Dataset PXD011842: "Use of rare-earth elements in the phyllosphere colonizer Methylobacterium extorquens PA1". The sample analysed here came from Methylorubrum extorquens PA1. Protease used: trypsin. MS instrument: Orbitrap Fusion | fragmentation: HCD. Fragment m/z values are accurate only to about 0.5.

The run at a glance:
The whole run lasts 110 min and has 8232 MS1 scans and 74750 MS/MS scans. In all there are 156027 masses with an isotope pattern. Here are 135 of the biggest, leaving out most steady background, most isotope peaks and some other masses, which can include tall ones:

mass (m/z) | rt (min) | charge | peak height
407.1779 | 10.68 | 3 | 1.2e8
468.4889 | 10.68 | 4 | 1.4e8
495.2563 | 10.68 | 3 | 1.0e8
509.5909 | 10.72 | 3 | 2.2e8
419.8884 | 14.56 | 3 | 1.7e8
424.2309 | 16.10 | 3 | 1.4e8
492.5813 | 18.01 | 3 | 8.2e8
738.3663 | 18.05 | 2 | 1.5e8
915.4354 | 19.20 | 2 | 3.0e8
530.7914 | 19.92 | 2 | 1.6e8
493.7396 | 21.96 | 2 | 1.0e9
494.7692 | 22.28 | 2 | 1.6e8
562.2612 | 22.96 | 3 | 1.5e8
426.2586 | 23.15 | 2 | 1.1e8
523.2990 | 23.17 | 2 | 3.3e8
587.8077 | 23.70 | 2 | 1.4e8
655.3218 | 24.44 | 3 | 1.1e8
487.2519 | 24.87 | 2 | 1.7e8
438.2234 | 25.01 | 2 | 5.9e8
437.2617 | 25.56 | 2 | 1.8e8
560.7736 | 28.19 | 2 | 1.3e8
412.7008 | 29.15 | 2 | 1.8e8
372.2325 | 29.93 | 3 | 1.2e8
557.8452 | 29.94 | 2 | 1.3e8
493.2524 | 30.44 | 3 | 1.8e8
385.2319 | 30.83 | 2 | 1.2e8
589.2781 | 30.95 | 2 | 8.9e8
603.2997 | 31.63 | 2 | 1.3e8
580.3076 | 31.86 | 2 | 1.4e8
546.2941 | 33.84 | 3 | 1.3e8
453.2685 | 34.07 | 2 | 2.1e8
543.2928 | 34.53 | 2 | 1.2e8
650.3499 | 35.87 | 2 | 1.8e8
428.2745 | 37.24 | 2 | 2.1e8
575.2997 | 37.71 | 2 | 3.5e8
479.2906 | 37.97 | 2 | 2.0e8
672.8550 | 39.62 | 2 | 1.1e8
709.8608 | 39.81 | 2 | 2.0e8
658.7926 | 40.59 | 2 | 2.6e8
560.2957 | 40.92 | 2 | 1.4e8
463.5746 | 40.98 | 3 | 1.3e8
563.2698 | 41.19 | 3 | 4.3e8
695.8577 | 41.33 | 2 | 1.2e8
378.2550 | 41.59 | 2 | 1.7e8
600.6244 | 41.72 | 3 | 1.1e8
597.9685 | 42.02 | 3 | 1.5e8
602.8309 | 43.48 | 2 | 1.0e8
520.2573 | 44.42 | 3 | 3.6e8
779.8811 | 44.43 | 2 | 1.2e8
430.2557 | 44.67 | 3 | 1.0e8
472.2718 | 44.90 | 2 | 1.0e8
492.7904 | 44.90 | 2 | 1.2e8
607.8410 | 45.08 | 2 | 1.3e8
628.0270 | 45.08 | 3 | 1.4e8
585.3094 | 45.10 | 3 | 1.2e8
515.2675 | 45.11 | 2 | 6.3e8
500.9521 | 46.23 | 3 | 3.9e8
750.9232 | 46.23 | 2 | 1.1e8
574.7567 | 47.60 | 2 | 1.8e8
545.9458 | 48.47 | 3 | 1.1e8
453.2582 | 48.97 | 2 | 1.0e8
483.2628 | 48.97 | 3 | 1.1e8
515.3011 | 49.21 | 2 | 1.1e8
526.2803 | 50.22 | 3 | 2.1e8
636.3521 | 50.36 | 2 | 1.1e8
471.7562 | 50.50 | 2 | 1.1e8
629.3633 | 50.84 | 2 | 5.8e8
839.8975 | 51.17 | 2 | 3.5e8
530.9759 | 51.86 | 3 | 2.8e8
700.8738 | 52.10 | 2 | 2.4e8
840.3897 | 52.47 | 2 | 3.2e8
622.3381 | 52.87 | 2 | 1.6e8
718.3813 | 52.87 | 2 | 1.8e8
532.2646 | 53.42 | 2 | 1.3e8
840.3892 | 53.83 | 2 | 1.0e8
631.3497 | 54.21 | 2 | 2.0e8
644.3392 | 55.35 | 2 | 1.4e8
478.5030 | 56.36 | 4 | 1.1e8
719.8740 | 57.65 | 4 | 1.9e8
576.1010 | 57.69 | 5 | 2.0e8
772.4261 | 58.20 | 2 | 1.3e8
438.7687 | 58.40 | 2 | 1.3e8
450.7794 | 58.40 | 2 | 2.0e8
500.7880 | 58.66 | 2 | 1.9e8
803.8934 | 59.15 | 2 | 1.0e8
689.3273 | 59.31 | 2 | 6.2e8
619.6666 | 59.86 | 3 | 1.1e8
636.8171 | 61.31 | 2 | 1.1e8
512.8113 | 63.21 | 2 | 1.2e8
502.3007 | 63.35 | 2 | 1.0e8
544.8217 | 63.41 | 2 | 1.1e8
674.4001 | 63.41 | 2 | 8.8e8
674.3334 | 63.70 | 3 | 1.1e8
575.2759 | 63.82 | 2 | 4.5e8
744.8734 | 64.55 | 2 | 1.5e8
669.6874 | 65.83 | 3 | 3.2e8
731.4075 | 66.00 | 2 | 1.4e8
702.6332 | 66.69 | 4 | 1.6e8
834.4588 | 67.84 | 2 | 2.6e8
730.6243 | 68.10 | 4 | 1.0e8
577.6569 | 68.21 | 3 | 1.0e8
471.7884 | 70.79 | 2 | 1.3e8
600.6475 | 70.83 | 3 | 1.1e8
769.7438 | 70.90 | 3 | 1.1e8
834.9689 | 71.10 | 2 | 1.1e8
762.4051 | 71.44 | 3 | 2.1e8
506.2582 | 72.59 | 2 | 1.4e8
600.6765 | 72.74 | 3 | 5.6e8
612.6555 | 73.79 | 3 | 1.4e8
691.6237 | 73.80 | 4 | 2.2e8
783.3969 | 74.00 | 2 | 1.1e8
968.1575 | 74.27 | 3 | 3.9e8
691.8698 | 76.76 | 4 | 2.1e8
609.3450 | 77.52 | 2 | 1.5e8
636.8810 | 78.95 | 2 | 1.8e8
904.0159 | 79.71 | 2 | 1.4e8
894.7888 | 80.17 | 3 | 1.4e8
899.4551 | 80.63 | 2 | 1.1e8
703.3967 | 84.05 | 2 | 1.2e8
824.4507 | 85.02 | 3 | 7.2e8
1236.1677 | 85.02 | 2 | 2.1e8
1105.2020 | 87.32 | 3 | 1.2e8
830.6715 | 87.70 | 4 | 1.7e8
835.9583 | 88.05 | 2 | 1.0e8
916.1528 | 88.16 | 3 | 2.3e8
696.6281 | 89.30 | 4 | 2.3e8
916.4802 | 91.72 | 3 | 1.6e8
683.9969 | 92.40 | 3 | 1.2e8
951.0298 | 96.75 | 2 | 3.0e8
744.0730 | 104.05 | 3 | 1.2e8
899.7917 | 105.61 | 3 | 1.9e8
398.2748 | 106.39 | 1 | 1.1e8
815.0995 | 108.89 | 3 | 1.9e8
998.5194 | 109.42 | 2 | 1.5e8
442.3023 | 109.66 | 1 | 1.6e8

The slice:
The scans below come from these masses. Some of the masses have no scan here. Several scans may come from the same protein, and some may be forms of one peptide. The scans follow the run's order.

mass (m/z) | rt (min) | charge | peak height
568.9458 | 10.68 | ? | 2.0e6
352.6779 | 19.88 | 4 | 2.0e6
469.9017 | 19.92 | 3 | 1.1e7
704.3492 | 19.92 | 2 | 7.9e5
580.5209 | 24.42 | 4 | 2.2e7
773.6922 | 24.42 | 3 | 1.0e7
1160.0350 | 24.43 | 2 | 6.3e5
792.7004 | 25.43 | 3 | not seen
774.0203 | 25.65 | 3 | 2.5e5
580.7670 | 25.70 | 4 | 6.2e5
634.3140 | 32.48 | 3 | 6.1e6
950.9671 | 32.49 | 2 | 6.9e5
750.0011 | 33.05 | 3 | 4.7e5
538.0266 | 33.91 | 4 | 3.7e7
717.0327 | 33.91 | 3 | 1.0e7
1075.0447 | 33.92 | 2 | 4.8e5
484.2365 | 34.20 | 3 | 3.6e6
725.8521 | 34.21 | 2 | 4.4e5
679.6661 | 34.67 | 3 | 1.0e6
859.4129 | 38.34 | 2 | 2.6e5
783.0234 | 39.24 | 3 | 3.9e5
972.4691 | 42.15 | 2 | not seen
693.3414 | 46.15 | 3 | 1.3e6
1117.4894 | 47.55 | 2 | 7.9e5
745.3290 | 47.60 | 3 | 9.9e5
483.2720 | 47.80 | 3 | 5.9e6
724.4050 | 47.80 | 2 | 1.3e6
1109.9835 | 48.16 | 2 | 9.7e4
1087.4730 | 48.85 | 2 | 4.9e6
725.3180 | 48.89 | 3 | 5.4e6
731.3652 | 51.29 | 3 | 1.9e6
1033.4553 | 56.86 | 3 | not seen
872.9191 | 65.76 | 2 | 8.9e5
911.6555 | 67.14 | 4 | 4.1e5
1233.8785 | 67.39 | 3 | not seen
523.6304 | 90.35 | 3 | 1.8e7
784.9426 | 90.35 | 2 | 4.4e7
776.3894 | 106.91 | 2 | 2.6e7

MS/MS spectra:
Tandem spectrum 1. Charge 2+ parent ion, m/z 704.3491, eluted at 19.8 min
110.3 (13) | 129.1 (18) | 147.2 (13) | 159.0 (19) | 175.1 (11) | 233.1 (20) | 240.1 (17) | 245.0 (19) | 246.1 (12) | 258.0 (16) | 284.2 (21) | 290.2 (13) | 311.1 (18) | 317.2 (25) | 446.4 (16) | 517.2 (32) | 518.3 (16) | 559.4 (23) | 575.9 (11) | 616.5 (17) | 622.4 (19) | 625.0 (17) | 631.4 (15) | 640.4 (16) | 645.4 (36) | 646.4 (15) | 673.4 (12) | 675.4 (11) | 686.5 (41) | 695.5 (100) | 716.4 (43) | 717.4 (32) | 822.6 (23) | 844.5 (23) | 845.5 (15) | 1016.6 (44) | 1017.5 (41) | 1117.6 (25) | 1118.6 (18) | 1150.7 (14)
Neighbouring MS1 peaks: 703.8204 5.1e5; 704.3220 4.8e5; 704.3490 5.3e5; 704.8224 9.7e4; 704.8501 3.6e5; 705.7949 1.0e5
Ions assigned: 147.2 y1+ | 284.2 y2+ | 675.4 y5+ | 822.6 y6+ | 1150.7 y9+ | 575.9 y9++ | 258.0 b2+ | 129.1 y1-H2O+ | 240.1 b2-H2O+ | 311.1 b3-H2O+ | 716.4 b6-NH3+ | 695.5 prec-H2O++ | 110.3 imm. H
Match: EQAEKFYEVHK
Assignment confidence: 99%

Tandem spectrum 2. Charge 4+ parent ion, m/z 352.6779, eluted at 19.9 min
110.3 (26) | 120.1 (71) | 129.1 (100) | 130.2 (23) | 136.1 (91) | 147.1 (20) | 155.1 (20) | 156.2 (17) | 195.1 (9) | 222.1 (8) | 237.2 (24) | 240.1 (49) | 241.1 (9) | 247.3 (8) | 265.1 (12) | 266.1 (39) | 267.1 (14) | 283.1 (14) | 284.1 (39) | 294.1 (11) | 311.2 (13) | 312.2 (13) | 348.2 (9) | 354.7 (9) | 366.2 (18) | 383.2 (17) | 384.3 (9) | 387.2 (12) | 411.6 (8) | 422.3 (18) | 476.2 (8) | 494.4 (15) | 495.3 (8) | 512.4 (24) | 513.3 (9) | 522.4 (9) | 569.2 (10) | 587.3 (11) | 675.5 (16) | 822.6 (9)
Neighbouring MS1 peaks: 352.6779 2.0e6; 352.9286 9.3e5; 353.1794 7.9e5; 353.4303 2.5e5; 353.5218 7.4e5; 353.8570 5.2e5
The same neutral mass as scan 1, in a different charge state and at about the same time. Shared peaks include that scan's y1+, y2+, y5+ and y6+.
Ions assigned: 147.1 y1+ | 284.1 y2+ | 383.2 y3+ | 512.4 y4+ | 675.5 y5+ | 822.6 y6+ | 411.6 y6++ | 476.2 y7++ | 294.1 b5++ | 129.1 y1-H2O+ | 266.1 y2-H2O+ | 366.2 y3-NH3+ | 494.4 y4-H2O+ | 240.1 b2-H2O+ | 311.2 b3-H2O+ | 348.2 prec-H2O++++ | 110.3 imm. H | 120.1 imm. F | 136.1 imm. Y
Match: EQAEKFYEVHK
Assignment confidence: 99%

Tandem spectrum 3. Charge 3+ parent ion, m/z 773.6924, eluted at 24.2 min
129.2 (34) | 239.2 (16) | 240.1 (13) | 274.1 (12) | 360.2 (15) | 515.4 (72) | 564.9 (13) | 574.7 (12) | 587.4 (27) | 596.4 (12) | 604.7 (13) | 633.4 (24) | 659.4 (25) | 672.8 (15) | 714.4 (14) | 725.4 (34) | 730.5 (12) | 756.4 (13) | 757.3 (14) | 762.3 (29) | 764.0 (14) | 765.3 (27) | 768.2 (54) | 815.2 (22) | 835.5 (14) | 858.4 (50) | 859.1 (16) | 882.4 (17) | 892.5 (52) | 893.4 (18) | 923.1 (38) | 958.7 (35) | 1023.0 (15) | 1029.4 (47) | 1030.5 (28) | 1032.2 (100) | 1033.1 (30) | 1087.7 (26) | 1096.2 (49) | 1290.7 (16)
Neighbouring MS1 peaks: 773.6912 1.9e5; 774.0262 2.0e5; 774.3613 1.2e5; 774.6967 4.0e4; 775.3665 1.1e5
Ions assigned: 360.2 y3+ | 633.4 y6+ | 835.5 y8+ | 892.5 y9+ | 1029.4 y10+ | 515.4 y10++ | 564.9 y11++ | 672.8 y13++ | 765.3 y15++ | 815.2 y16++ | 858.4 y17++ | 958.7 y19++ | 1032.2 y20++ | 1096.2 y21++ | 129.2 b2++ | 596.4 b11++ | 1290.7 b12+ | 714.4 b13++ | 730.5 y7-H2O+ | 756.4 y15-H2O++ | 1023.0 y20-H2O++ | 239.2 b2-H2O+ | 587.4 b5-NH3+ or b11-H2O++ | 923.1 y18++ or b18++ | 768.2 prec-H2O+++ | 893.4 y9+ iso1 | 1030.5 y10+ iso1
Match: KQFAESVGENTVHGSDSADNAR
Assignment confidence: 99%

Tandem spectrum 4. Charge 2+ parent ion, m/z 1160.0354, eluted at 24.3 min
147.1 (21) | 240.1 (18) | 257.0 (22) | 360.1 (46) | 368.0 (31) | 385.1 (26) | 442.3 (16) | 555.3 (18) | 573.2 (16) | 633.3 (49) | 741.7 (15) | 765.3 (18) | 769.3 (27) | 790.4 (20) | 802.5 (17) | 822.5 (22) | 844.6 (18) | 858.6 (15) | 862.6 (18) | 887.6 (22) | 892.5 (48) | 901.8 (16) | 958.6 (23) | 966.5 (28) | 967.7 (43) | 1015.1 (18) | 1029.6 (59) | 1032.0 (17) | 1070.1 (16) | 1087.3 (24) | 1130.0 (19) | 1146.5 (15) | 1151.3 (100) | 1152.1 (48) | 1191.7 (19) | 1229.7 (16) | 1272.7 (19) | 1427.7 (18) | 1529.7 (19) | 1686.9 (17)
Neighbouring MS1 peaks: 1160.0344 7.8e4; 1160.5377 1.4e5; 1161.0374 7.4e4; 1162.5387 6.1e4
The same neutral mass as scan 3, at another charge and at about the same time. The peaks in common include scan 3's y3+, y6+, y9+, y10+, y15++, y17++ and y20++.
Ions assigned: 360.1 y3+ | 633.3 y6+ | 892.5 y9+ | 1029.6 y10+ | 1229.7 y12+ | 1529.7 y15+ | 765.3 y15++ | 858.6 y17++ | 1032.0 y20++ | 257.0 b2+ | 790.4 b7+ | 1191.7 b11+ | 1427.7 b13+ | 1686.9 b16+ | 887.6 b17++ | 240.1 b2-NH3+ | 1272.7 b12-H2O+ | 958.6 b9-H2O+ or y19++ | 1151.3 prec-H2O++
Match: KQFAESVGENTVHGSDSADNAR
Assignment confidence: 99%

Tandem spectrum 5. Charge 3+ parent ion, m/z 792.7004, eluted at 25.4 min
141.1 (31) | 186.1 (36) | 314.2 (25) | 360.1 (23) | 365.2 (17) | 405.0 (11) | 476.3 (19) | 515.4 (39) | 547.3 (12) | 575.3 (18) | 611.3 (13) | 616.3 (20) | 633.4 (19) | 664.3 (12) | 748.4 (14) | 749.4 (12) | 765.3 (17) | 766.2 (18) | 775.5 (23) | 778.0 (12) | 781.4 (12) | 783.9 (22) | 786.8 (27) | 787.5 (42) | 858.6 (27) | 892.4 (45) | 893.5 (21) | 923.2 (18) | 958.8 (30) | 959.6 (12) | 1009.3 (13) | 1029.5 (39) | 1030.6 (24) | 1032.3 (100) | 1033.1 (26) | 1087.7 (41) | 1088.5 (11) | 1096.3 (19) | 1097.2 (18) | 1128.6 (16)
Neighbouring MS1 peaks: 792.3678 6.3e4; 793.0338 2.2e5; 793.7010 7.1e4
Relative to scan 4, the neutral mass is about 57.02 Da heavier. Recurring here: that scan's y3+, y6+, y9+, y10+, y15++, y17++ and y20++. Shifted by that mass: scan 4's b2+ to 314.2.
Ions assigned: 360.1 y3+ | 633.4 y6+ | 892.4 y9+ | 1029.5 y10+ | 515.4 y10++ | 1128.6 y11+ | 765.3 y15++ | 858.6 y17++ | 923.2 y18++ | 958.8 y19++ | 1032.3 y20++ | 1096.3 y21++ | 186.1 b1+ | 314.2 b2+ | 611.3 b17+++ | 1009.3 b19++ | 748.4 y7+ or b6+ | 786.8 prec-H2O+++ | 893.5 y9+ iso1 | 1030.6 y10+ iso1
Match: (+57.02)-KQFAESVGENTVHGSDSADNAR
Assignment confidence: 90%

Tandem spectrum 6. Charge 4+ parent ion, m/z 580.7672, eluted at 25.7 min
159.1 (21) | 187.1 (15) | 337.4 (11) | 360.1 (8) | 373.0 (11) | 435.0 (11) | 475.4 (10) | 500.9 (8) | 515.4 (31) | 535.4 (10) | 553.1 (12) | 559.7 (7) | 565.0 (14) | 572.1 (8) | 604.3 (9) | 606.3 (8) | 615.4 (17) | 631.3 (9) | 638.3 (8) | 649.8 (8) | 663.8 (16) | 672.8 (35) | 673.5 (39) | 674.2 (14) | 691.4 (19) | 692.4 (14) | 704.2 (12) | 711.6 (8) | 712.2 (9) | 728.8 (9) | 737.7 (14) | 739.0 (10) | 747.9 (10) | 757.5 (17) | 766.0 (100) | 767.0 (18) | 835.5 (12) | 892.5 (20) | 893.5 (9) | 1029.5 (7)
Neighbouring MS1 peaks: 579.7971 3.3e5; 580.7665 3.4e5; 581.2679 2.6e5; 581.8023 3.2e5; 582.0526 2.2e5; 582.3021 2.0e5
Compared with scan 3, the neutral mass is about 0.98 Da heavier. Shared peaks include scan 3's y8+, y9+, y10+, y10++, y11++ and y13++.
Ions assigned: 835.5 y8+ | 892.5 y9+ | 1029.5 y10+ | 515.4 y10++ | 565.0 y11++ | 672.8 y13++ | 737.7 y14++ | 766.0 y15++ | 691.4 b6+ | 475.4 b4+ or y4+ | 615.4 y12++ or y6-H2O+ | 893.5 y9+ iso1
Match: KQFAESVGEN(+0.98)TVHGSDSADNAR
Assignment confidence: 95%

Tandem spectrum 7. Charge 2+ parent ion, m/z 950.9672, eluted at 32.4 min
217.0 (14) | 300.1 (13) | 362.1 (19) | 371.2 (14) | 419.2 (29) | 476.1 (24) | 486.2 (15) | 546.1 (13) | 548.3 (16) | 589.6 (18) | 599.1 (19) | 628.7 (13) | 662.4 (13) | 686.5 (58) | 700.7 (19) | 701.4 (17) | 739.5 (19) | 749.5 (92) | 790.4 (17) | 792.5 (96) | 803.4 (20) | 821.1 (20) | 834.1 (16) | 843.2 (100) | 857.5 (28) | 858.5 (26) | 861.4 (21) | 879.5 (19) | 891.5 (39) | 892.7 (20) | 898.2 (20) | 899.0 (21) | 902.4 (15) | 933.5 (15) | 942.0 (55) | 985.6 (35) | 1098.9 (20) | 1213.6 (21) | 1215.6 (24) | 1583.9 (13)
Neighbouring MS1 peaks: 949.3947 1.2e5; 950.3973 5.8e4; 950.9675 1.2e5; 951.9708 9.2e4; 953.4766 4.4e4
Ions assigned: 362.1 y3+ | 419.2 y4+ | 589.6 y6+ | 686.5 y7+ | 857.5 y9+ | 985.6 y10+ | 1098.9 y11+ | 1213.6 y12+ | 700.7 y14++ | 1583.9 y16+ | 792.5 y16++ | 843.2 y17++ | 217.0 b2+ | 803.4 b8+ | 1215.6 b12+ | 834.1 y17-H2O++ | 891.5 y18-H2O++ | 300.1 b3-H2O+ | 942.0 prec-H2O++
Match: TDTPSDADLKGNPGIGQSK
Assignment confidence: 99%

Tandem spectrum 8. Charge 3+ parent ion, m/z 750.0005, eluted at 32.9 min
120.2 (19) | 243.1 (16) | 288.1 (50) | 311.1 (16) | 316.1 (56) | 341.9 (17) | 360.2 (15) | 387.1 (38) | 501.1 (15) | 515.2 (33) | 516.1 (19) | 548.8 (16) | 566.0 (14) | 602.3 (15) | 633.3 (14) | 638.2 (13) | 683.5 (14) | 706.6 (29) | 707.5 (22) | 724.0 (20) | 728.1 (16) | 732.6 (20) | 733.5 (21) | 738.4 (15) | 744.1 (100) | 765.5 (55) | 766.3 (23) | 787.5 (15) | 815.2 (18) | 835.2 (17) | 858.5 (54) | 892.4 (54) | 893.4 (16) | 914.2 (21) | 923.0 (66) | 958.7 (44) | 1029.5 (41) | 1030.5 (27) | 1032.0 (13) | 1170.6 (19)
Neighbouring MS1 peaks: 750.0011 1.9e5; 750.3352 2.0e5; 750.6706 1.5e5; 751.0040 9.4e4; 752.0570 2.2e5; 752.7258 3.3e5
Ions assigned: 360.2 y3+ | 633.3 y6+ | 835.2 y8+ | 892.4 y9+ | 1029.5 y10+ | 515.2 y10++ | 765.5 y15++ | 815.2 y16++ | 858.5 y17++ | 923.0 y18++ | 958.7 y19++ | 1032.0 y20++ | 316.1 b2-NH3+ | 602.3 b5-H2O+ | 744.1 prec-H2O+++ | 120.2 imm. F | 893.4 y9+ iso1 | 1030.5 y10+ iso1
Match: (+57.02)-QFAESVGENTVHGSDSADNAR
Assignment confidence: 45%
Alternatives: another sequence or form, probability 55%

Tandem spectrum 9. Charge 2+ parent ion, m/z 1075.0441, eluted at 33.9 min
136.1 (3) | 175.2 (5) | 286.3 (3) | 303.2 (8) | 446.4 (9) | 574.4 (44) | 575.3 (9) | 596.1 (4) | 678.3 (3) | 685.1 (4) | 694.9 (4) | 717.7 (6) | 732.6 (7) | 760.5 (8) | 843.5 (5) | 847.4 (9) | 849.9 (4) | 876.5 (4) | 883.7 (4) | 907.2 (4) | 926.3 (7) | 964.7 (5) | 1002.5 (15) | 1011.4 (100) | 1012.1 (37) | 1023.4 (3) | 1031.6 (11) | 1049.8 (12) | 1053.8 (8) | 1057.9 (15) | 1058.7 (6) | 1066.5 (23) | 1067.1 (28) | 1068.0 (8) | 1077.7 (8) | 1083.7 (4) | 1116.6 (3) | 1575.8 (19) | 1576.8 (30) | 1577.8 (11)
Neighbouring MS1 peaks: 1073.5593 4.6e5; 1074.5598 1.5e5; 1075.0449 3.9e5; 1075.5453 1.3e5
Ions assigned: 574.4 y5+ | 760.5 y7+ | 1575.8 b15+ | 1002.5 b19++ | 286.3 y2-NH3+ | 303.2 y2+ or b2-NH3+ | 575.3 y5+ iso1
Match: YREVMGATNPAQAADGTIRK
Assignment confidence: 90%

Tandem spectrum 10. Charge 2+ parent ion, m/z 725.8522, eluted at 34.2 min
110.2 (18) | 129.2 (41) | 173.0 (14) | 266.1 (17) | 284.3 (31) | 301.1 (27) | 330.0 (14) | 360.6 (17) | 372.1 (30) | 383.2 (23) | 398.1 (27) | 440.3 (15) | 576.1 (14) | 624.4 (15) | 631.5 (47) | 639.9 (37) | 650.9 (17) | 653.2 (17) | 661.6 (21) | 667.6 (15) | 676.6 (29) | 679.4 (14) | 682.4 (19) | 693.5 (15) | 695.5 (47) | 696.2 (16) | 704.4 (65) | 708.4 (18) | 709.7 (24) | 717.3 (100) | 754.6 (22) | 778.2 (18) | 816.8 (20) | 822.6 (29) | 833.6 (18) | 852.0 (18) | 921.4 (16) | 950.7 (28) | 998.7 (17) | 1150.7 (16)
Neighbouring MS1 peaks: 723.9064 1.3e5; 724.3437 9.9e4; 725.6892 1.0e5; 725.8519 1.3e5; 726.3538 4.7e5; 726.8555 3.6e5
Compared with scan 1, this peptide measures about 43.01 Da heavier. The peaks in common include scan 1's y2+, y6+, y9+ and y9++. Shifted by that mass: that scan's b2+ to 301.1.
Ions assigned: 284.3 y2+ | 383.2 y3+ | 822.6 y6+ | 950.7 y7+ | 1150.7 y9+ | 576.1 y9++ | 639.9 y10++ | 173.0 b1+ | 301.1 b2+ | 372.1 b3+ | 653.2 b10++ | 129.2 y1-H2O+ | 266.1 y2-H2O+ | 921.4 b7-H2O+ | 717.3 prec-H2O++ | 110.2 imm. H
Match: (+43.01)-EQAEKFYEVHK
Assignment confidence: 90%

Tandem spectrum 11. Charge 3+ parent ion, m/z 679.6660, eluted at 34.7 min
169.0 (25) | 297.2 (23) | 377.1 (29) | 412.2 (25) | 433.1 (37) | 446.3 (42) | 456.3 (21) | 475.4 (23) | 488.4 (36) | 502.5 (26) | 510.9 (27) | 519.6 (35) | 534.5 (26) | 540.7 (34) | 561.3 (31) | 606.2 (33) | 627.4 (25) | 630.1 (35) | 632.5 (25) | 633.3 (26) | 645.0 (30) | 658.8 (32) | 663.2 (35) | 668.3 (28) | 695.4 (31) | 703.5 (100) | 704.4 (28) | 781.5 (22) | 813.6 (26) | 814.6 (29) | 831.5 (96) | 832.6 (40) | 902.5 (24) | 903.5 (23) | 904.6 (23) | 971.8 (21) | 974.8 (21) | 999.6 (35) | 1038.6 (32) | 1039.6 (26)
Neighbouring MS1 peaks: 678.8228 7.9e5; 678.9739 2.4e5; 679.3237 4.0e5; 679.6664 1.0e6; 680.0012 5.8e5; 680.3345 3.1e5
Ions assigned: 446.3 y4+ | 561.3 y5+ | 632.5 y6+ | 831.5 y8+ | 902.5 y9+ | 999.6 y10+ | 695.4 b5+ | 412.2 b7++ | 1038.6 b9+ | 519.6 b9++ | 668.3 b12++ | 510.9 b9-H2O++ | 703.5 y7+ or b13++ | 832.6 y8+ iso1 | 1039.6 b9+ iso1
Match: YREVM(+15.99)GATNPAQAADGTIR
Assignment confidence: 99%

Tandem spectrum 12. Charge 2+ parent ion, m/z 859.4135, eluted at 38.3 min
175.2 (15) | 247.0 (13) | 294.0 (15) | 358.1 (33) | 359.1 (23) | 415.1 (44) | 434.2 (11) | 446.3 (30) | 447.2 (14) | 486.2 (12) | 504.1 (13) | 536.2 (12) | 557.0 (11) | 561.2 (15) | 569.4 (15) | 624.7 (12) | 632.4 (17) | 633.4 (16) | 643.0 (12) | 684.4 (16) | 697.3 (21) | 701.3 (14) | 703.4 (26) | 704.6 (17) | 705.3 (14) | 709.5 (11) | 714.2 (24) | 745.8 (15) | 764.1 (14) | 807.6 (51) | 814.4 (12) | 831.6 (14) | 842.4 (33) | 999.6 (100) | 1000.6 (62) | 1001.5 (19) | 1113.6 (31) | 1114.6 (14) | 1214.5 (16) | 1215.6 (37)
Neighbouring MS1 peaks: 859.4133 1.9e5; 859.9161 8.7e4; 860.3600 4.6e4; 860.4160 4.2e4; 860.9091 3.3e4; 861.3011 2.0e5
Relative to scan 11, this peptide measures about 319.16 Da lighter. Shared peaks include scan 11's y4+, y5+, y6+, y8+ and y10+.
Ions assigned: 175.2 y1+ | 446.3 y4+ | 561.2 y5+ | 632.4 y6+ | 703.4 y7+ | 831.6 y8+ | 999.6 y10+ | 1113.6 y11+ | 1214.5 y12+ | 814.4 y8-NH3+ | 358.1 b3-H2O+ | 415.1 b4-H2O+ | 486.2 b5-H2O+ | 701.3 b7-H2O+ | 1000.6 y10+ iso1 | 1114.6 y11+ iso1
Match: EVM(+15.99)GATNPAQAADGTIR
Assignment confidence: 99%

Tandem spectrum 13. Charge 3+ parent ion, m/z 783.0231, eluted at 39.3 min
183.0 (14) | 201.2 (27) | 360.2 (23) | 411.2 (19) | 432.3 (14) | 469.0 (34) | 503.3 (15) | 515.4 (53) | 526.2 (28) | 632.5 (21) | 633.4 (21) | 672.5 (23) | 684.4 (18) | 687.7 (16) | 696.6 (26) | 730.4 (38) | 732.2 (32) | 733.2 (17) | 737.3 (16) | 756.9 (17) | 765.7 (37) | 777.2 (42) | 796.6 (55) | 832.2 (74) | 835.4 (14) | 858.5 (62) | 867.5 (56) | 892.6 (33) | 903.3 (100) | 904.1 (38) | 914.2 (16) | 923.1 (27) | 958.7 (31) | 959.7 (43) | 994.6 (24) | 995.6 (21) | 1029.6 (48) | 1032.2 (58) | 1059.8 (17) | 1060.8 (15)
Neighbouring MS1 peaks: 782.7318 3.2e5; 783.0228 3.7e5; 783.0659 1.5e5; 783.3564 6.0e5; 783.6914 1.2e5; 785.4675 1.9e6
Against scan 4, the neutral mass is about 27.99 Da heavier. The peaks in common include scan 4's y3+, y6+, y9+, y10+, y15++ and y20++.
Ions assigned: 360.2 y3+ | 633.4 y6+ | 835.4 y8+ | 892.6 y9+ | 1029.6 y10+ | 515.4 y10++ | 672.5 y13++ | 737.3 y14++ | 765.7 y15++ | 923.1 y18++ | 958.7 y19++ | 1032.2 y20++ | 432.3 b3+ | 503.3 b4+ | 632.5 b5+ | 994.6 b19++ | 914.2 y18-H2O++ | 777.2 prec-H2O+++
Match: (+27.99)-KQFAESVGENTVHGSDSADNAR
Assignment confidence: 70%
Alternatives: K(+27.99)QFAESVGENTVHGSDSADNAR, probability 5%; another sequence or form, probability 25%

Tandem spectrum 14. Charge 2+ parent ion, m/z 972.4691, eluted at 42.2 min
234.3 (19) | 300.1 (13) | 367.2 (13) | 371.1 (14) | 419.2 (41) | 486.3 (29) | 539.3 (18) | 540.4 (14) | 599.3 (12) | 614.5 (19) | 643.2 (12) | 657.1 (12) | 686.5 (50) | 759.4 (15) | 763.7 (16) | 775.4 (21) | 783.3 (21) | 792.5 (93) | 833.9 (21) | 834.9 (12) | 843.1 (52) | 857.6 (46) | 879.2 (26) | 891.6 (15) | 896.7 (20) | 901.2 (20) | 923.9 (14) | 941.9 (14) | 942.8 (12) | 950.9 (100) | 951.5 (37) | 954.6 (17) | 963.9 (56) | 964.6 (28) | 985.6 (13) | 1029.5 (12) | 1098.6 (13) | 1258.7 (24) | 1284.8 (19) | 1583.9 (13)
Against scan 7, the neutral mass is about 43.00 Da heavier. The peaks in common include that scan's y4+, y7+, y9+, y10+, y11+, y16+, y16++ and y17++. Moved by the same mass: scan 7's b12+ to 1258.7.
Ions assigned: 234.3 y2+ | 419.2 y4+ | 686.5 y7+ | 857.6 y9+ | 985.6 y10+ | 1098.6 y11+ | 1284.8 y13+ | 643.2 y13++ | 1583.9 y16+ | 792.5 y16++ | 843.1 y17++ | 1258.7 b12+ | 763.7 b15++ | 891.6 y18-H2O++ | 963.9 prec-H2O++
Match: (+43.01)-TDTPSDADLKGNPGIGQSK
Assignment confidence: 60%
Alternatives: another sequence or form, probability 40%

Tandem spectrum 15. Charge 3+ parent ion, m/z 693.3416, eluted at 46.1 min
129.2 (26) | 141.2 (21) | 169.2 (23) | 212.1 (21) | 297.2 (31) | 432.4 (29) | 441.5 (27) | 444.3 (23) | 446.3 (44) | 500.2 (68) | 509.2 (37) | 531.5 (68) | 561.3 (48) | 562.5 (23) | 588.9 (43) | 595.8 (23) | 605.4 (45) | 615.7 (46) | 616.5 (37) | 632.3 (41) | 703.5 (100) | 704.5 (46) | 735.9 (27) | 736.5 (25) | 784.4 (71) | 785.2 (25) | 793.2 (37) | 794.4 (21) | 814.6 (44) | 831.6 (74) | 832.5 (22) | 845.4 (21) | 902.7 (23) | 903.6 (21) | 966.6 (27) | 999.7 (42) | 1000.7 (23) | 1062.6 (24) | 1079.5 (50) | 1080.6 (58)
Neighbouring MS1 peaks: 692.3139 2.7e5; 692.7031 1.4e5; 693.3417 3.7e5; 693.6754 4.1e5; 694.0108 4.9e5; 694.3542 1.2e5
Against scan 11, this peptide measures about 41.03 Da heavier. The peaks in common include that scan's y4+, y5+, y6+, y8+, y9+ and y10+. Shifted by that mass: that scan's b5+ to 736.5, b9+ to 1079.5.
Ions assigned: 446.3 y4+ | 561.3 y5+ | 632.3 y6+ | 703.5 y7+ | 831.6 y8+ | 902.7 y9+ | 999.7 y10+ | 500.2 y10++ | 605.4 b4+ | 736.5 b5+ | 793.2 b6+ | 1079.5 b9+ | 588.9 b10++ | 845.4 b16++ | 531.5 b9-H2O++ | 562.5 y5+ iso1 | 704.5 y7+ iso1 | 794.4 b6+ iso1 | 832.5 y8+ iso1 | 1000.7 y10+ iso1
Match: (+57.02)-YREVMGATNPAQAADGTIR
Assignment confidence: 55%
Alternatives: another sequence or form, probability 45%

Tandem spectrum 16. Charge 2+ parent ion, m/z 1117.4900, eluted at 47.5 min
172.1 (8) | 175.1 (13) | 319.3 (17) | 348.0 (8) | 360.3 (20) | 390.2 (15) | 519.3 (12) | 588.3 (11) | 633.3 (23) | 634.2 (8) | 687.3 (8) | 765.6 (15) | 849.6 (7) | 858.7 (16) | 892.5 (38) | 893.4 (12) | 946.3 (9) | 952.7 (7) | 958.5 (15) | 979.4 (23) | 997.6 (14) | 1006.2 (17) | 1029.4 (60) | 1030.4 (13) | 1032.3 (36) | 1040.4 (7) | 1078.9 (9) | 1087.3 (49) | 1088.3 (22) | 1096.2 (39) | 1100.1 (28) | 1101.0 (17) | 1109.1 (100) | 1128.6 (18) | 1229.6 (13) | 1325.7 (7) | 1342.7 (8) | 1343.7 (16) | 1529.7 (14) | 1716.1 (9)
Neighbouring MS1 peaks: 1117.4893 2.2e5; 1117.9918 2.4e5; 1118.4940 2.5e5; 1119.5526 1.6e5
Compared with scan 3, this peptide measures about 85.09 Da lighter. Shared peaks include scan 3's y3+, y6+, y9+, y10+, y15++, y17++, y19++ and y20++.
Ions assigned: 175.1 y1+ | 360.3 y3+ | 633.3 y6+ | 892.5 y9+ | 1029.4 y10+ | 1128.6 y11+ | 1229.6 y12+ | 1343.7 y13+ | 1529.7 y15+ | 765.6 y15++ | 858.7 y17++ | 958.5 y19++ | 1032.3 y20++ | 172.1 b1+ | 319.3 b2+ | 390.2 b3+ | 519.3 b4+ | 1342.7 b12+ | 849.6 y17-H2O++ | 588.3 b5-H2O+ | 687.3 b6-H2O+ | 634.2 y6+ iso1 | 893.4 y9+ iso1 | 1030.4 y10+ iso1
Match: (+43.01)-QFAESVGENTVHGSDSADNAR
Assignment confidence: 90%

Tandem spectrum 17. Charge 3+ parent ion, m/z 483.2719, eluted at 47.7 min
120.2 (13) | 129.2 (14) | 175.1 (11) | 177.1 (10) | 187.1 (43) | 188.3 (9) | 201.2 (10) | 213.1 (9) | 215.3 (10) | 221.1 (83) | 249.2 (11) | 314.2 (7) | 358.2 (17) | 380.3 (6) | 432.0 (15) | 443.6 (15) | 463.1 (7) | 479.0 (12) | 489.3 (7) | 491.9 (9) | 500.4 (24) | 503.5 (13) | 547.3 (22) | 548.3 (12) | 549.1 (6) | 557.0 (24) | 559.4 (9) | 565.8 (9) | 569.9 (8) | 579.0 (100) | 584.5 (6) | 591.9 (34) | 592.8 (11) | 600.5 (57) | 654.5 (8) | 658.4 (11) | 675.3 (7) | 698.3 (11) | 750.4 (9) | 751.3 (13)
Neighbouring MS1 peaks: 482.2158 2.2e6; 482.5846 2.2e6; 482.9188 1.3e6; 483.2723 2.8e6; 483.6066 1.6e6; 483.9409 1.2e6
Ions assigned: 175.1 y1+ | 503.5 y4+ | 557.0 y9++ | 600.5 y10++ | 249.2 b2+ | 559.4 b10++ | 314.2 y2-NH3+ | 221.1 a2+ | 358.2 y6++ or b6-H2O++ | 443.6 y7++ or y11-H2O+++ | 120.2 imm. F
Match: TFSILK(+43.01)PDATRR
Assignment confidence: 90%

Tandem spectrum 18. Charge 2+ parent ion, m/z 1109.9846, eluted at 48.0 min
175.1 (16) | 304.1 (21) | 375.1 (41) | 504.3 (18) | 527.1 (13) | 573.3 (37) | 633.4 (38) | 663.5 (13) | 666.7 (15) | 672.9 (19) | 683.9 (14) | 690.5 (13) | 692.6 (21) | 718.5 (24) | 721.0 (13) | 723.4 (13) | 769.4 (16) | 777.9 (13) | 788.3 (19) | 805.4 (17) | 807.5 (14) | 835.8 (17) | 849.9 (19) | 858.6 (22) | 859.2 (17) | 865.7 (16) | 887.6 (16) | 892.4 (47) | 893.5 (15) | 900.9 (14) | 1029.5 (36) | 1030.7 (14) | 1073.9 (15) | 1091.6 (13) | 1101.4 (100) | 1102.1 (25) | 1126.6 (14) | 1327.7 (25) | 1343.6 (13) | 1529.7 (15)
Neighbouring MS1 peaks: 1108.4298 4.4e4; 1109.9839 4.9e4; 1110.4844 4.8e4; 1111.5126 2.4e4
Relative to scan 16, this peptide measures about 15.01 Da lighter. The peaks in common include that scan's y1+, y6+, y9+, y10+, y13+ and y15+. Shifted by that mass: scan 16's b2+ to 304.1, b3+ to 375.1, b4+ to 504.3, b12+ to 1327.7.
Ions assigned: 175.1 y1+ | 633.4 y6+ | 892.4 y9+ | 1029.5 y10+ | 1343.6 y13+ | 1529.7 y15+ | 304.1 b2+ | 375.1 b3+ | 504.3 b4+ | 690.5 b6+ | 1091.6 b10+ | 1327.7 b12+ | 663.5 y13-H2O++ | 573.3 b5-H2O+ | 858.6 b8-H2O+ or y17++ | 1101.4 prec-H2O++ | 893.5 y9+ iso1 | 1030.7 y10+ iso1
Match: (+27.99)-QFAESVGENTVHGSDSADNAR
Assignment confidence: 90%

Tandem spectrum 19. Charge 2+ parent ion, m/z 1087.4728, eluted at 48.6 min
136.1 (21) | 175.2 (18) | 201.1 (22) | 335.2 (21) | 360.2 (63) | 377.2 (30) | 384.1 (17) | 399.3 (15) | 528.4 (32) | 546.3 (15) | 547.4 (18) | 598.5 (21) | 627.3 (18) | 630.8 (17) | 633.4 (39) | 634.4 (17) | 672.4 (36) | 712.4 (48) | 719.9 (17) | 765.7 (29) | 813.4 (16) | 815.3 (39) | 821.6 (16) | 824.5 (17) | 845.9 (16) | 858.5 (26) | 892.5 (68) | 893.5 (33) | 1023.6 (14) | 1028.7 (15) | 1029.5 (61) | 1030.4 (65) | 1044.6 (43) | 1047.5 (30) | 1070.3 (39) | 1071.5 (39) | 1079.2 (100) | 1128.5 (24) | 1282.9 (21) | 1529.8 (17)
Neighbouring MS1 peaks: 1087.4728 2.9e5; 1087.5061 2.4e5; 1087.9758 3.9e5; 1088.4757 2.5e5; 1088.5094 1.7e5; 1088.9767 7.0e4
Relative to scan 18, the neutral mass is about 45.02 Da lighter. Recurring here: that scan's y1+, y6+, y9+, y10+ and y15+. Shifted by that mass: scan 18's b12+ to 1282.9.
Ions assigned: 175.2 y1+ | 360.2 y3+ | 633.4 y6+ | 892.5 y9+ | 1029.5 y10+ | 1128.5 y11+ | 672.4 y13++ | 1529.8 y15+ | 765.7 y15++ | 858.5 y17++ | 1282.9 b12+ | 627.3 b6-H2O+ | 813.4 b8-H2O+ | 1028.7 b10-H2O+ | 528.4 b5-H2O+ or y5-H2O+ | 546.3 y5+ or b5+ | 815.3 y16++ or b16++ | 634.4 y6+ iso1 | 893.5 y9+ iso1
Match: (-17.03)-QFAESVGENTVHGSDSADNAR
Assignment confidence: 99%

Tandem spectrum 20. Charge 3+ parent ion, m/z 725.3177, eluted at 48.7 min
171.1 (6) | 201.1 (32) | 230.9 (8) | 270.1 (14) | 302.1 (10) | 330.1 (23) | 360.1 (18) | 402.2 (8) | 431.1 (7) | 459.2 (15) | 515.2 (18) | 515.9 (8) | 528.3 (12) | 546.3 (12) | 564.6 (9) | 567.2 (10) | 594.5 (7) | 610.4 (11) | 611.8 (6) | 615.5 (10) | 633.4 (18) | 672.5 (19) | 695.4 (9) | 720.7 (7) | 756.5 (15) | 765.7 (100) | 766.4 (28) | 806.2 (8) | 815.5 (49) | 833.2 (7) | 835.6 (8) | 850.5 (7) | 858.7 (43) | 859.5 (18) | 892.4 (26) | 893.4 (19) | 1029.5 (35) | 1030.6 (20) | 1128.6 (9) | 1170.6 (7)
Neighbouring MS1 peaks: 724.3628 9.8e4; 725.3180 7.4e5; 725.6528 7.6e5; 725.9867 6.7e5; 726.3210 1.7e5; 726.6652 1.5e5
The same neutral mass as scan 19, in a different charge state and at about the same time. The peaks in common include that scan's y3+, y6+, y9+, y10+, y11+, y13++, y15++ and y17++.
Ions assigned: 360.1 y3+ | 633.4 y6+ | 892.4 y9+ | 1029.5 y10+ | 1128.6 y11+ | 615.5 y12++ | 672.5 y13++ | 765.7 y15++ | 858.7 y17++ | 330.1 b3+ | 459.2 b4+ | 850.5 b17++ | 756.5 y15-H2O++ | 302.1 a3+ | 431.1 a4+ | 528.3 b5-H2O+ or y5-H2O+ | 546.3 y5+ or b5+ | 564.6 y11++ or b11-H2O++ | 893.4 y9+ iso1 | 1030.6 y10+ iso1
Match: (-17.03)-QFAESVGENTVHGSDSADNAR
Assignment confidence: 99%

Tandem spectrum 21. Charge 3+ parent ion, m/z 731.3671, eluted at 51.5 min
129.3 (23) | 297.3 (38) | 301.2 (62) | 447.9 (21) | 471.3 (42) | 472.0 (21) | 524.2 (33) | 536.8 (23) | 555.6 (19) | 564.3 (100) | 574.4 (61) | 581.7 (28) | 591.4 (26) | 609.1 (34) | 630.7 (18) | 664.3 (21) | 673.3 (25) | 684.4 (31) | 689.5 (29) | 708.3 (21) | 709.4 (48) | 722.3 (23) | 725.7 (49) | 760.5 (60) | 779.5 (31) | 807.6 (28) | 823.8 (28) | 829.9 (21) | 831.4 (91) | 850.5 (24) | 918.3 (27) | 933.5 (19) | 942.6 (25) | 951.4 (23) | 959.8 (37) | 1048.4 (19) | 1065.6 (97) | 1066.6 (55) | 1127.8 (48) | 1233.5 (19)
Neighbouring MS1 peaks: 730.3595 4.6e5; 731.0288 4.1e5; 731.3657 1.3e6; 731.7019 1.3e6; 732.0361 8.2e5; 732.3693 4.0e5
Ions assigned: none
Match: unidentified

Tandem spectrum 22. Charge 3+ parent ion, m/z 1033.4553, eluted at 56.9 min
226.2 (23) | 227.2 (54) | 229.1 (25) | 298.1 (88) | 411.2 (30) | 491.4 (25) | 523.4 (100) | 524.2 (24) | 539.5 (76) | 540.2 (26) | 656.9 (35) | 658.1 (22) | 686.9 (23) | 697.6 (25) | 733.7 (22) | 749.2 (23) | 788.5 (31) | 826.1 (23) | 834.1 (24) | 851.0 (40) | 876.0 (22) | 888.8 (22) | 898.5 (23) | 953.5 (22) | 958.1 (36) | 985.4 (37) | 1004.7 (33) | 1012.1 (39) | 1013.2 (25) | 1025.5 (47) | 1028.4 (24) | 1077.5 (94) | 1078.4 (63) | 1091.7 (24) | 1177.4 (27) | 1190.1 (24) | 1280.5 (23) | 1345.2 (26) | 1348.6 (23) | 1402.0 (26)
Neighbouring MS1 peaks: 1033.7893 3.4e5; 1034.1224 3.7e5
Ions assigned: 523.4 y4+ | 1077.5 y10+ | 539.5 y10++ | 826.1 y15++ | 876.0 y16++ | 733.7 y20+++ | 1280.5 y24++ | 958.1 y27+++ | 227.2 b2+ | 298.1 b3+ | 411.2 b4+ | 540.2 b5+ | 1348.6 b13+ | 524.2 y4+ iso1 | 1078.4 y10+ iso1
Match: PEAIEGDSTFEGDVENETTPEGGVDPNHR
Assignment confidence: 90%

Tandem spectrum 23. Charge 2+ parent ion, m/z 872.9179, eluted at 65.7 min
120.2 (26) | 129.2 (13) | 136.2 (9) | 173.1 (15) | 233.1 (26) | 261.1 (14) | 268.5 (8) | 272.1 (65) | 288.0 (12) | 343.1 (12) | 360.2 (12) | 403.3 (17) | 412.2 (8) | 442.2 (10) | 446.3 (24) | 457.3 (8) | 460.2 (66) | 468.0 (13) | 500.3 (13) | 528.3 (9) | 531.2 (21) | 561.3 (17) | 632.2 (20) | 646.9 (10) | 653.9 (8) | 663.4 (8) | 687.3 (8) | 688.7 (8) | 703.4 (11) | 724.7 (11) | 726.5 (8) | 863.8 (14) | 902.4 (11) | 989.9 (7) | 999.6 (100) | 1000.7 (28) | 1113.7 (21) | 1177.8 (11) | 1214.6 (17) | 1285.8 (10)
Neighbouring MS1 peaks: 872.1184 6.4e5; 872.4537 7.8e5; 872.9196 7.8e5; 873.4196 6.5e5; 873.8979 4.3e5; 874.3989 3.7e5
Against scan 12, this peptide measures about 27.01 Da heavier. The peaks in common include that scan's y4+, y5+, y7+, y10+ and y12+.
Ions assigned: 288.0 y2+ | 446.3 y4+ | 561.3 y5+ | 703.4 y7+ | 902.4 y9+ | 999.6 y10+ | 500.3 y10++ | 1214.6 y12+ | 1285.8 y13+ | 173.1 b1+ | 272.1 b2+ | 403.3 b3+ | 460.2 b4+ | 531.2 b5+ | 442.2 b4-H2O+ | 632.2 b6+ or y6+ | 1113.7 y11+ or b11+ | 863.8 prec-H2O++ | 1000.7 y10+ iso1
Match: (+43.01)-EVMGATNPAQAADGTIR
Assignment confidence: 90%

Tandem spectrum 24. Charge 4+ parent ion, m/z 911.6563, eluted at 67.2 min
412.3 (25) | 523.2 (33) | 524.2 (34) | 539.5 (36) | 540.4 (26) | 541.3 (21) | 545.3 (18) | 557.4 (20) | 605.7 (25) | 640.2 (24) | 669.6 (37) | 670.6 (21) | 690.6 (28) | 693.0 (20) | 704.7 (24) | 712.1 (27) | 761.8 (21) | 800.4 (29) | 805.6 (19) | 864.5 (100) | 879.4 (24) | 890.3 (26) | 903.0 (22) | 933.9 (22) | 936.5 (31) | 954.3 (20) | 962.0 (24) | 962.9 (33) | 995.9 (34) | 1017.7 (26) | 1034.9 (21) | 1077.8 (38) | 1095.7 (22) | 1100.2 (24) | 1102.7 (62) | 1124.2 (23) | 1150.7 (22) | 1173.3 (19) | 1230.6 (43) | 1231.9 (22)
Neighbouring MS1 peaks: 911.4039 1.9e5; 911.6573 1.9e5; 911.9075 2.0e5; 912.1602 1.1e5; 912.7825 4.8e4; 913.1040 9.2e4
Ions assigned: 523.2 y4+ | 1077.8 y10+ | 539.5 y10++ | 640.2 y12++ | 933.9 y17++ | 962.0 y18++ | 1100.2 y20++ | 1150.7 y21++ | 545.3 b6+ | 412.3 b5-H2O+
Match: GLTGTDPEAIEGDSTFEGDVENETTPEGGVDPNHR picked at isotope +1
Assignment confidence: 90%

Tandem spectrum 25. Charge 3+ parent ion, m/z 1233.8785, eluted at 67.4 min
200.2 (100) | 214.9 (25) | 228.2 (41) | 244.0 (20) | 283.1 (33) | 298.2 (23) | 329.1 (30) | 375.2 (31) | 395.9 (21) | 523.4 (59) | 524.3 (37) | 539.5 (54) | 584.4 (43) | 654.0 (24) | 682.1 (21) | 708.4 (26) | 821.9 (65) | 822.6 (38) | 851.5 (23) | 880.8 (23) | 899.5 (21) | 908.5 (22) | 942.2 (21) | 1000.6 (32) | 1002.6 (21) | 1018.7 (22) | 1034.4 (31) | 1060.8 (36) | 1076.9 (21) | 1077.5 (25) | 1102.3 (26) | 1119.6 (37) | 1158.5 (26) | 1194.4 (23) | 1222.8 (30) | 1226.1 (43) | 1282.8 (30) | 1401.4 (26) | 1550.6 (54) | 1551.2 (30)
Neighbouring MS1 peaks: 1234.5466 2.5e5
Ions assigned: 523.4 y4+ | 851.5 y8+ | 1077.5 y10+ | 539.5 y10++ | 1194.4 y22++ | 1401.4 y26++ | 1158.5 y33+++ | 228.2 b2+ | 329.1 b3+ | 899.5 b9+ | 584.4 b6-H2O+ | 880.8 b17-H2O++ | 200.2 a2+
Match: (+57.02)-GLTGTDPEAIEGDSTFEGDVENETTPEGGVDPNHR
Assignment confidence: 40%
Alternatives: another sequence or form, probability 60%

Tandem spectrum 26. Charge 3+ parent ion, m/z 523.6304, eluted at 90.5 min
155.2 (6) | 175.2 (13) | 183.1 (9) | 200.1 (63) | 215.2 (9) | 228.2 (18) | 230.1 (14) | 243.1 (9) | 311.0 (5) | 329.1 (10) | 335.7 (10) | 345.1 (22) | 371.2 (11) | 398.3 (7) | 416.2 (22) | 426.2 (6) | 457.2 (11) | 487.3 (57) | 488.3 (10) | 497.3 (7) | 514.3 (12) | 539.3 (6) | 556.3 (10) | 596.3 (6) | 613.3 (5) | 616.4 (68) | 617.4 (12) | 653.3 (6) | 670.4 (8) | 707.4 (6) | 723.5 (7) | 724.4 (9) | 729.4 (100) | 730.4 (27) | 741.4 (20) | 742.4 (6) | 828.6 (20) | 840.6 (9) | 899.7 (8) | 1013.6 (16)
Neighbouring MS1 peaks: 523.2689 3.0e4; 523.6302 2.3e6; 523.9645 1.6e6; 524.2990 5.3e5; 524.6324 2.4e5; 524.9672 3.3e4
Ions assigned: 175.2 y1+ | 416.2 y4+ | 487.3 y5+ | 616.4 y6+ | 729.4 y7+ | 828.6 y8+ | 899.7 y9+ | 1013.6 y10+ | 228.2 b2+ | 329.1 b3+ | 457.2 b5+ | 556.3 b6+ | 670.4 b7+ | 335.7 b7++ | 741.4 b8+ | 371.2 b8++ | 840.6 b9+ | 398.3 y4-H2O+ | 539.3 b6-NH3+ | 653.3 b7-NH3+ | 723.5 b8-H2O+ | 724.4 b8-NH3+ | 200.1 a2+ | 488.3 y5+ iso1 | 617.4 y6+ iso1 | 730.4 y7+ iso1 | 742.4 b8+ iso1
Match: NITGAVNAVIEAAGLR
Assignment confidence: 99%

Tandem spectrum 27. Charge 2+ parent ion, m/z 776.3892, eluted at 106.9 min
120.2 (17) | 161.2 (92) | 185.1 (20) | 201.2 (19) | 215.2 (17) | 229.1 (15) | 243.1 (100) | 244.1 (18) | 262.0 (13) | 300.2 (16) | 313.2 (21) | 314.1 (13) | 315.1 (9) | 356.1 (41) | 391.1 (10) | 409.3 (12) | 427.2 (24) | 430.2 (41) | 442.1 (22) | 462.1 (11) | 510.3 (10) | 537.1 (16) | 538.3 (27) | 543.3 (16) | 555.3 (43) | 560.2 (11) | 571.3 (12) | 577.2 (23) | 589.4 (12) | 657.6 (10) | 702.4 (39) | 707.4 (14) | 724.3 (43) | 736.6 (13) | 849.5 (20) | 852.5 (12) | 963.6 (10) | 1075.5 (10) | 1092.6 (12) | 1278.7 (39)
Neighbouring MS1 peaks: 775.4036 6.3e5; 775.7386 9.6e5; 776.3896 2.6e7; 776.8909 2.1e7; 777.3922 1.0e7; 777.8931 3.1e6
Ions assigned: 161.2 y2+ | 589.4 y6+ | 243.1 b2+ | 356.1 b3+ | 427.2 b4+ | 555.3 b5+ | 702.4 b6+ | 849.5 b7+ | 963.6 b8+ | 1092.6 b9+ | 1278.7 b11+ | 571.3 y6-H2O+ | 409.3 b4-H2O+ | 538.3 b5-NH3+ | 1075.5 b9-NH3+ | 215.2 a2+ | 120.2 imm. F
Match: LEIAQFFNEADIAA
Assignment confidence: 99%

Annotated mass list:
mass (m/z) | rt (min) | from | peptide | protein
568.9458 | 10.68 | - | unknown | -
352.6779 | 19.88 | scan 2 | EQAEKFYEVHK | ndk
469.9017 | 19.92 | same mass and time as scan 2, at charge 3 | EQAEKFYEVHK | ndk
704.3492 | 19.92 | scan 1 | EQAEKFYEVHK | ndk
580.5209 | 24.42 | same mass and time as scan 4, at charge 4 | KQFAESVGENTVHGSDSADNAR | ndk
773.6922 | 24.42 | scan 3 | KQFAESVGENTVHGSDSADNAR | ndk
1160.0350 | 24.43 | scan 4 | KQFAESVGENTVHGSDSADNAR | ndk
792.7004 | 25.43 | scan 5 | (+57.02)-KQFAESVGENTVHGSDSADNAR | ndk
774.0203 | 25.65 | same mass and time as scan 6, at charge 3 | KQFAESVGEN(+0.98)TVHGSDSADNAR | ndk
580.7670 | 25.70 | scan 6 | KQFAESVGEN(+0.98)TVHGSDSADNAR | ndk
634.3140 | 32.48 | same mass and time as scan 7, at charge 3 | TDTPSDADLKGNPGIGQSK | Uncharacterized protein (A0A1S1PAE2)
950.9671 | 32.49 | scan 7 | TDTPSDADLKGNPGIGQSK | Uncharacterized protein (A0A1S1PAE2)
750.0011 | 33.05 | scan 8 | (+57.02)-QFAESVGENTVHGSDSADNAR (only a guess) | ndk, if the peptide is right
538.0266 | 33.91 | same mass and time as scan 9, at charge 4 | YREVMGATNPAQAADGTIRK | ndk
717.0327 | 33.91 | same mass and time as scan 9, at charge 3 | YREVMGATNPAQAADGTIRK | ndk
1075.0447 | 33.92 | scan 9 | YREVMGATNPAQAADGTIRK | ndk
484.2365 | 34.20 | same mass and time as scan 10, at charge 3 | (+43.01)-EQAEKFYEVHK | ndk
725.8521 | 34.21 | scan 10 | (+43.01)-EQAEKFYEVHK | ndk
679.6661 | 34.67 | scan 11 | YREVM(+15.99)GATNPAQAADGTIR | ndk
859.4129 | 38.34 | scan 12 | EVM(+15.99)GATNPAQAADGTIR | ndk
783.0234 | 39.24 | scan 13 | (+27.99)-KQFAESVGENTVHGSDSADNAR (uncertain) | ndk, if the peptide is right
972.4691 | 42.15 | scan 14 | (+43.01)-TDTPSDADLKGNPGIGQSK (uncertain) | Uncharacterized protein (A0A1S1PAE2), if the peptide is right
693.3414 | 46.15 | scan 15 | (+57.02)-YREVMGATNPAQAADGTIR (uncertain) | ndk, if the peptide is right
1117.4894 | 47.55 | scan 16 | (+43.01)-QFAESVGENTVHGSDSADNAR | ndk
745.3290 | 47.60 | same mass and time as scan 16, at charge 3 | (+43.01)-QFAESVGENTVHGSDSADNAR | ndk
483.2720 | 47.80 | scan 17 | TFSILK(+43.01)PDATRR | ndk
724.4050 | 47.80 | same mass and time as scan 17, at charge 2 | TFSILK(+43.01)PDATRR | ndk
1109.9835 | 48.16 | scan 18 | (+27.99)-QFAESVGENTVHGSDSADNAR | ndk
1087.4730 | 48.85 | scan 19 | (-17.03)-QFAESVGENTVHGSDSADNAR | ndk
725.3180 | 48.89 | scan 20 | (-17.03)-QFAESVGENTVHGSDSADNAR | ndk
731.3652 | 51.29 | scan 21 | unknown | -
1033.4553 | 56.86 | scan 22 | PEAIEGDSTFEGDVENETTPEGGVDPNHR | Uncharacterized protein (A0A1S1PAE2)
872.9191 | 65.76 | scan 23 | (+43.01)-EVMGATNPAQAADGTIR | ndk
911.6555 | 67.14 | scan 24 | GLTGTDPEAIEGDSTFEGDVENETTPEGGVDPNHR picked at isotope +1 | Uncharacterized protein (A0A1S1PAE2)
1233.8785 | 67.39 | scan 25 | (+57.02)-GLTGTDPEAIEGDSTFEGDVENETTPEGGVDPNHR (only a guess) | Uncharacterized protein (A0A1S1PAE2), if the peptide is right
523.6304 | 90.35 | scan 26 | NITGAVNAVIEAAGLR | ndk
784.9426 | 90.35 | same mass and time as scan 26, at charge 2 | NITGAVNAVIEAAGLR | ndk
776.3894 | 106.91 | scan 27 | LEIAQFFNEADIAA | ndk

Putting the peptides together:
- Scans 1, 2, 3, 4, 5, 6, 9, 10, 11, 12, 16, 17, 18, 19, 20, 23, 26 and 27: 9 peptides of Nucleoside diphosphate kinase (ndk, A9W4A4, Methylorubrum extorquens). These scans cover residues 6-33, 45-55 and 86-140 of its 140 residues. Scans 8, 13 and 15 may belong here too.
- Scans 7, 22 and 24: 3 peptides of Uncharacterized protein (BK022_08945, A0A1S1PAE2, Methylorubrum extorquens). These scans cover residues 7-60 of its 65 residues. Scans 14 and 25 may belong here too.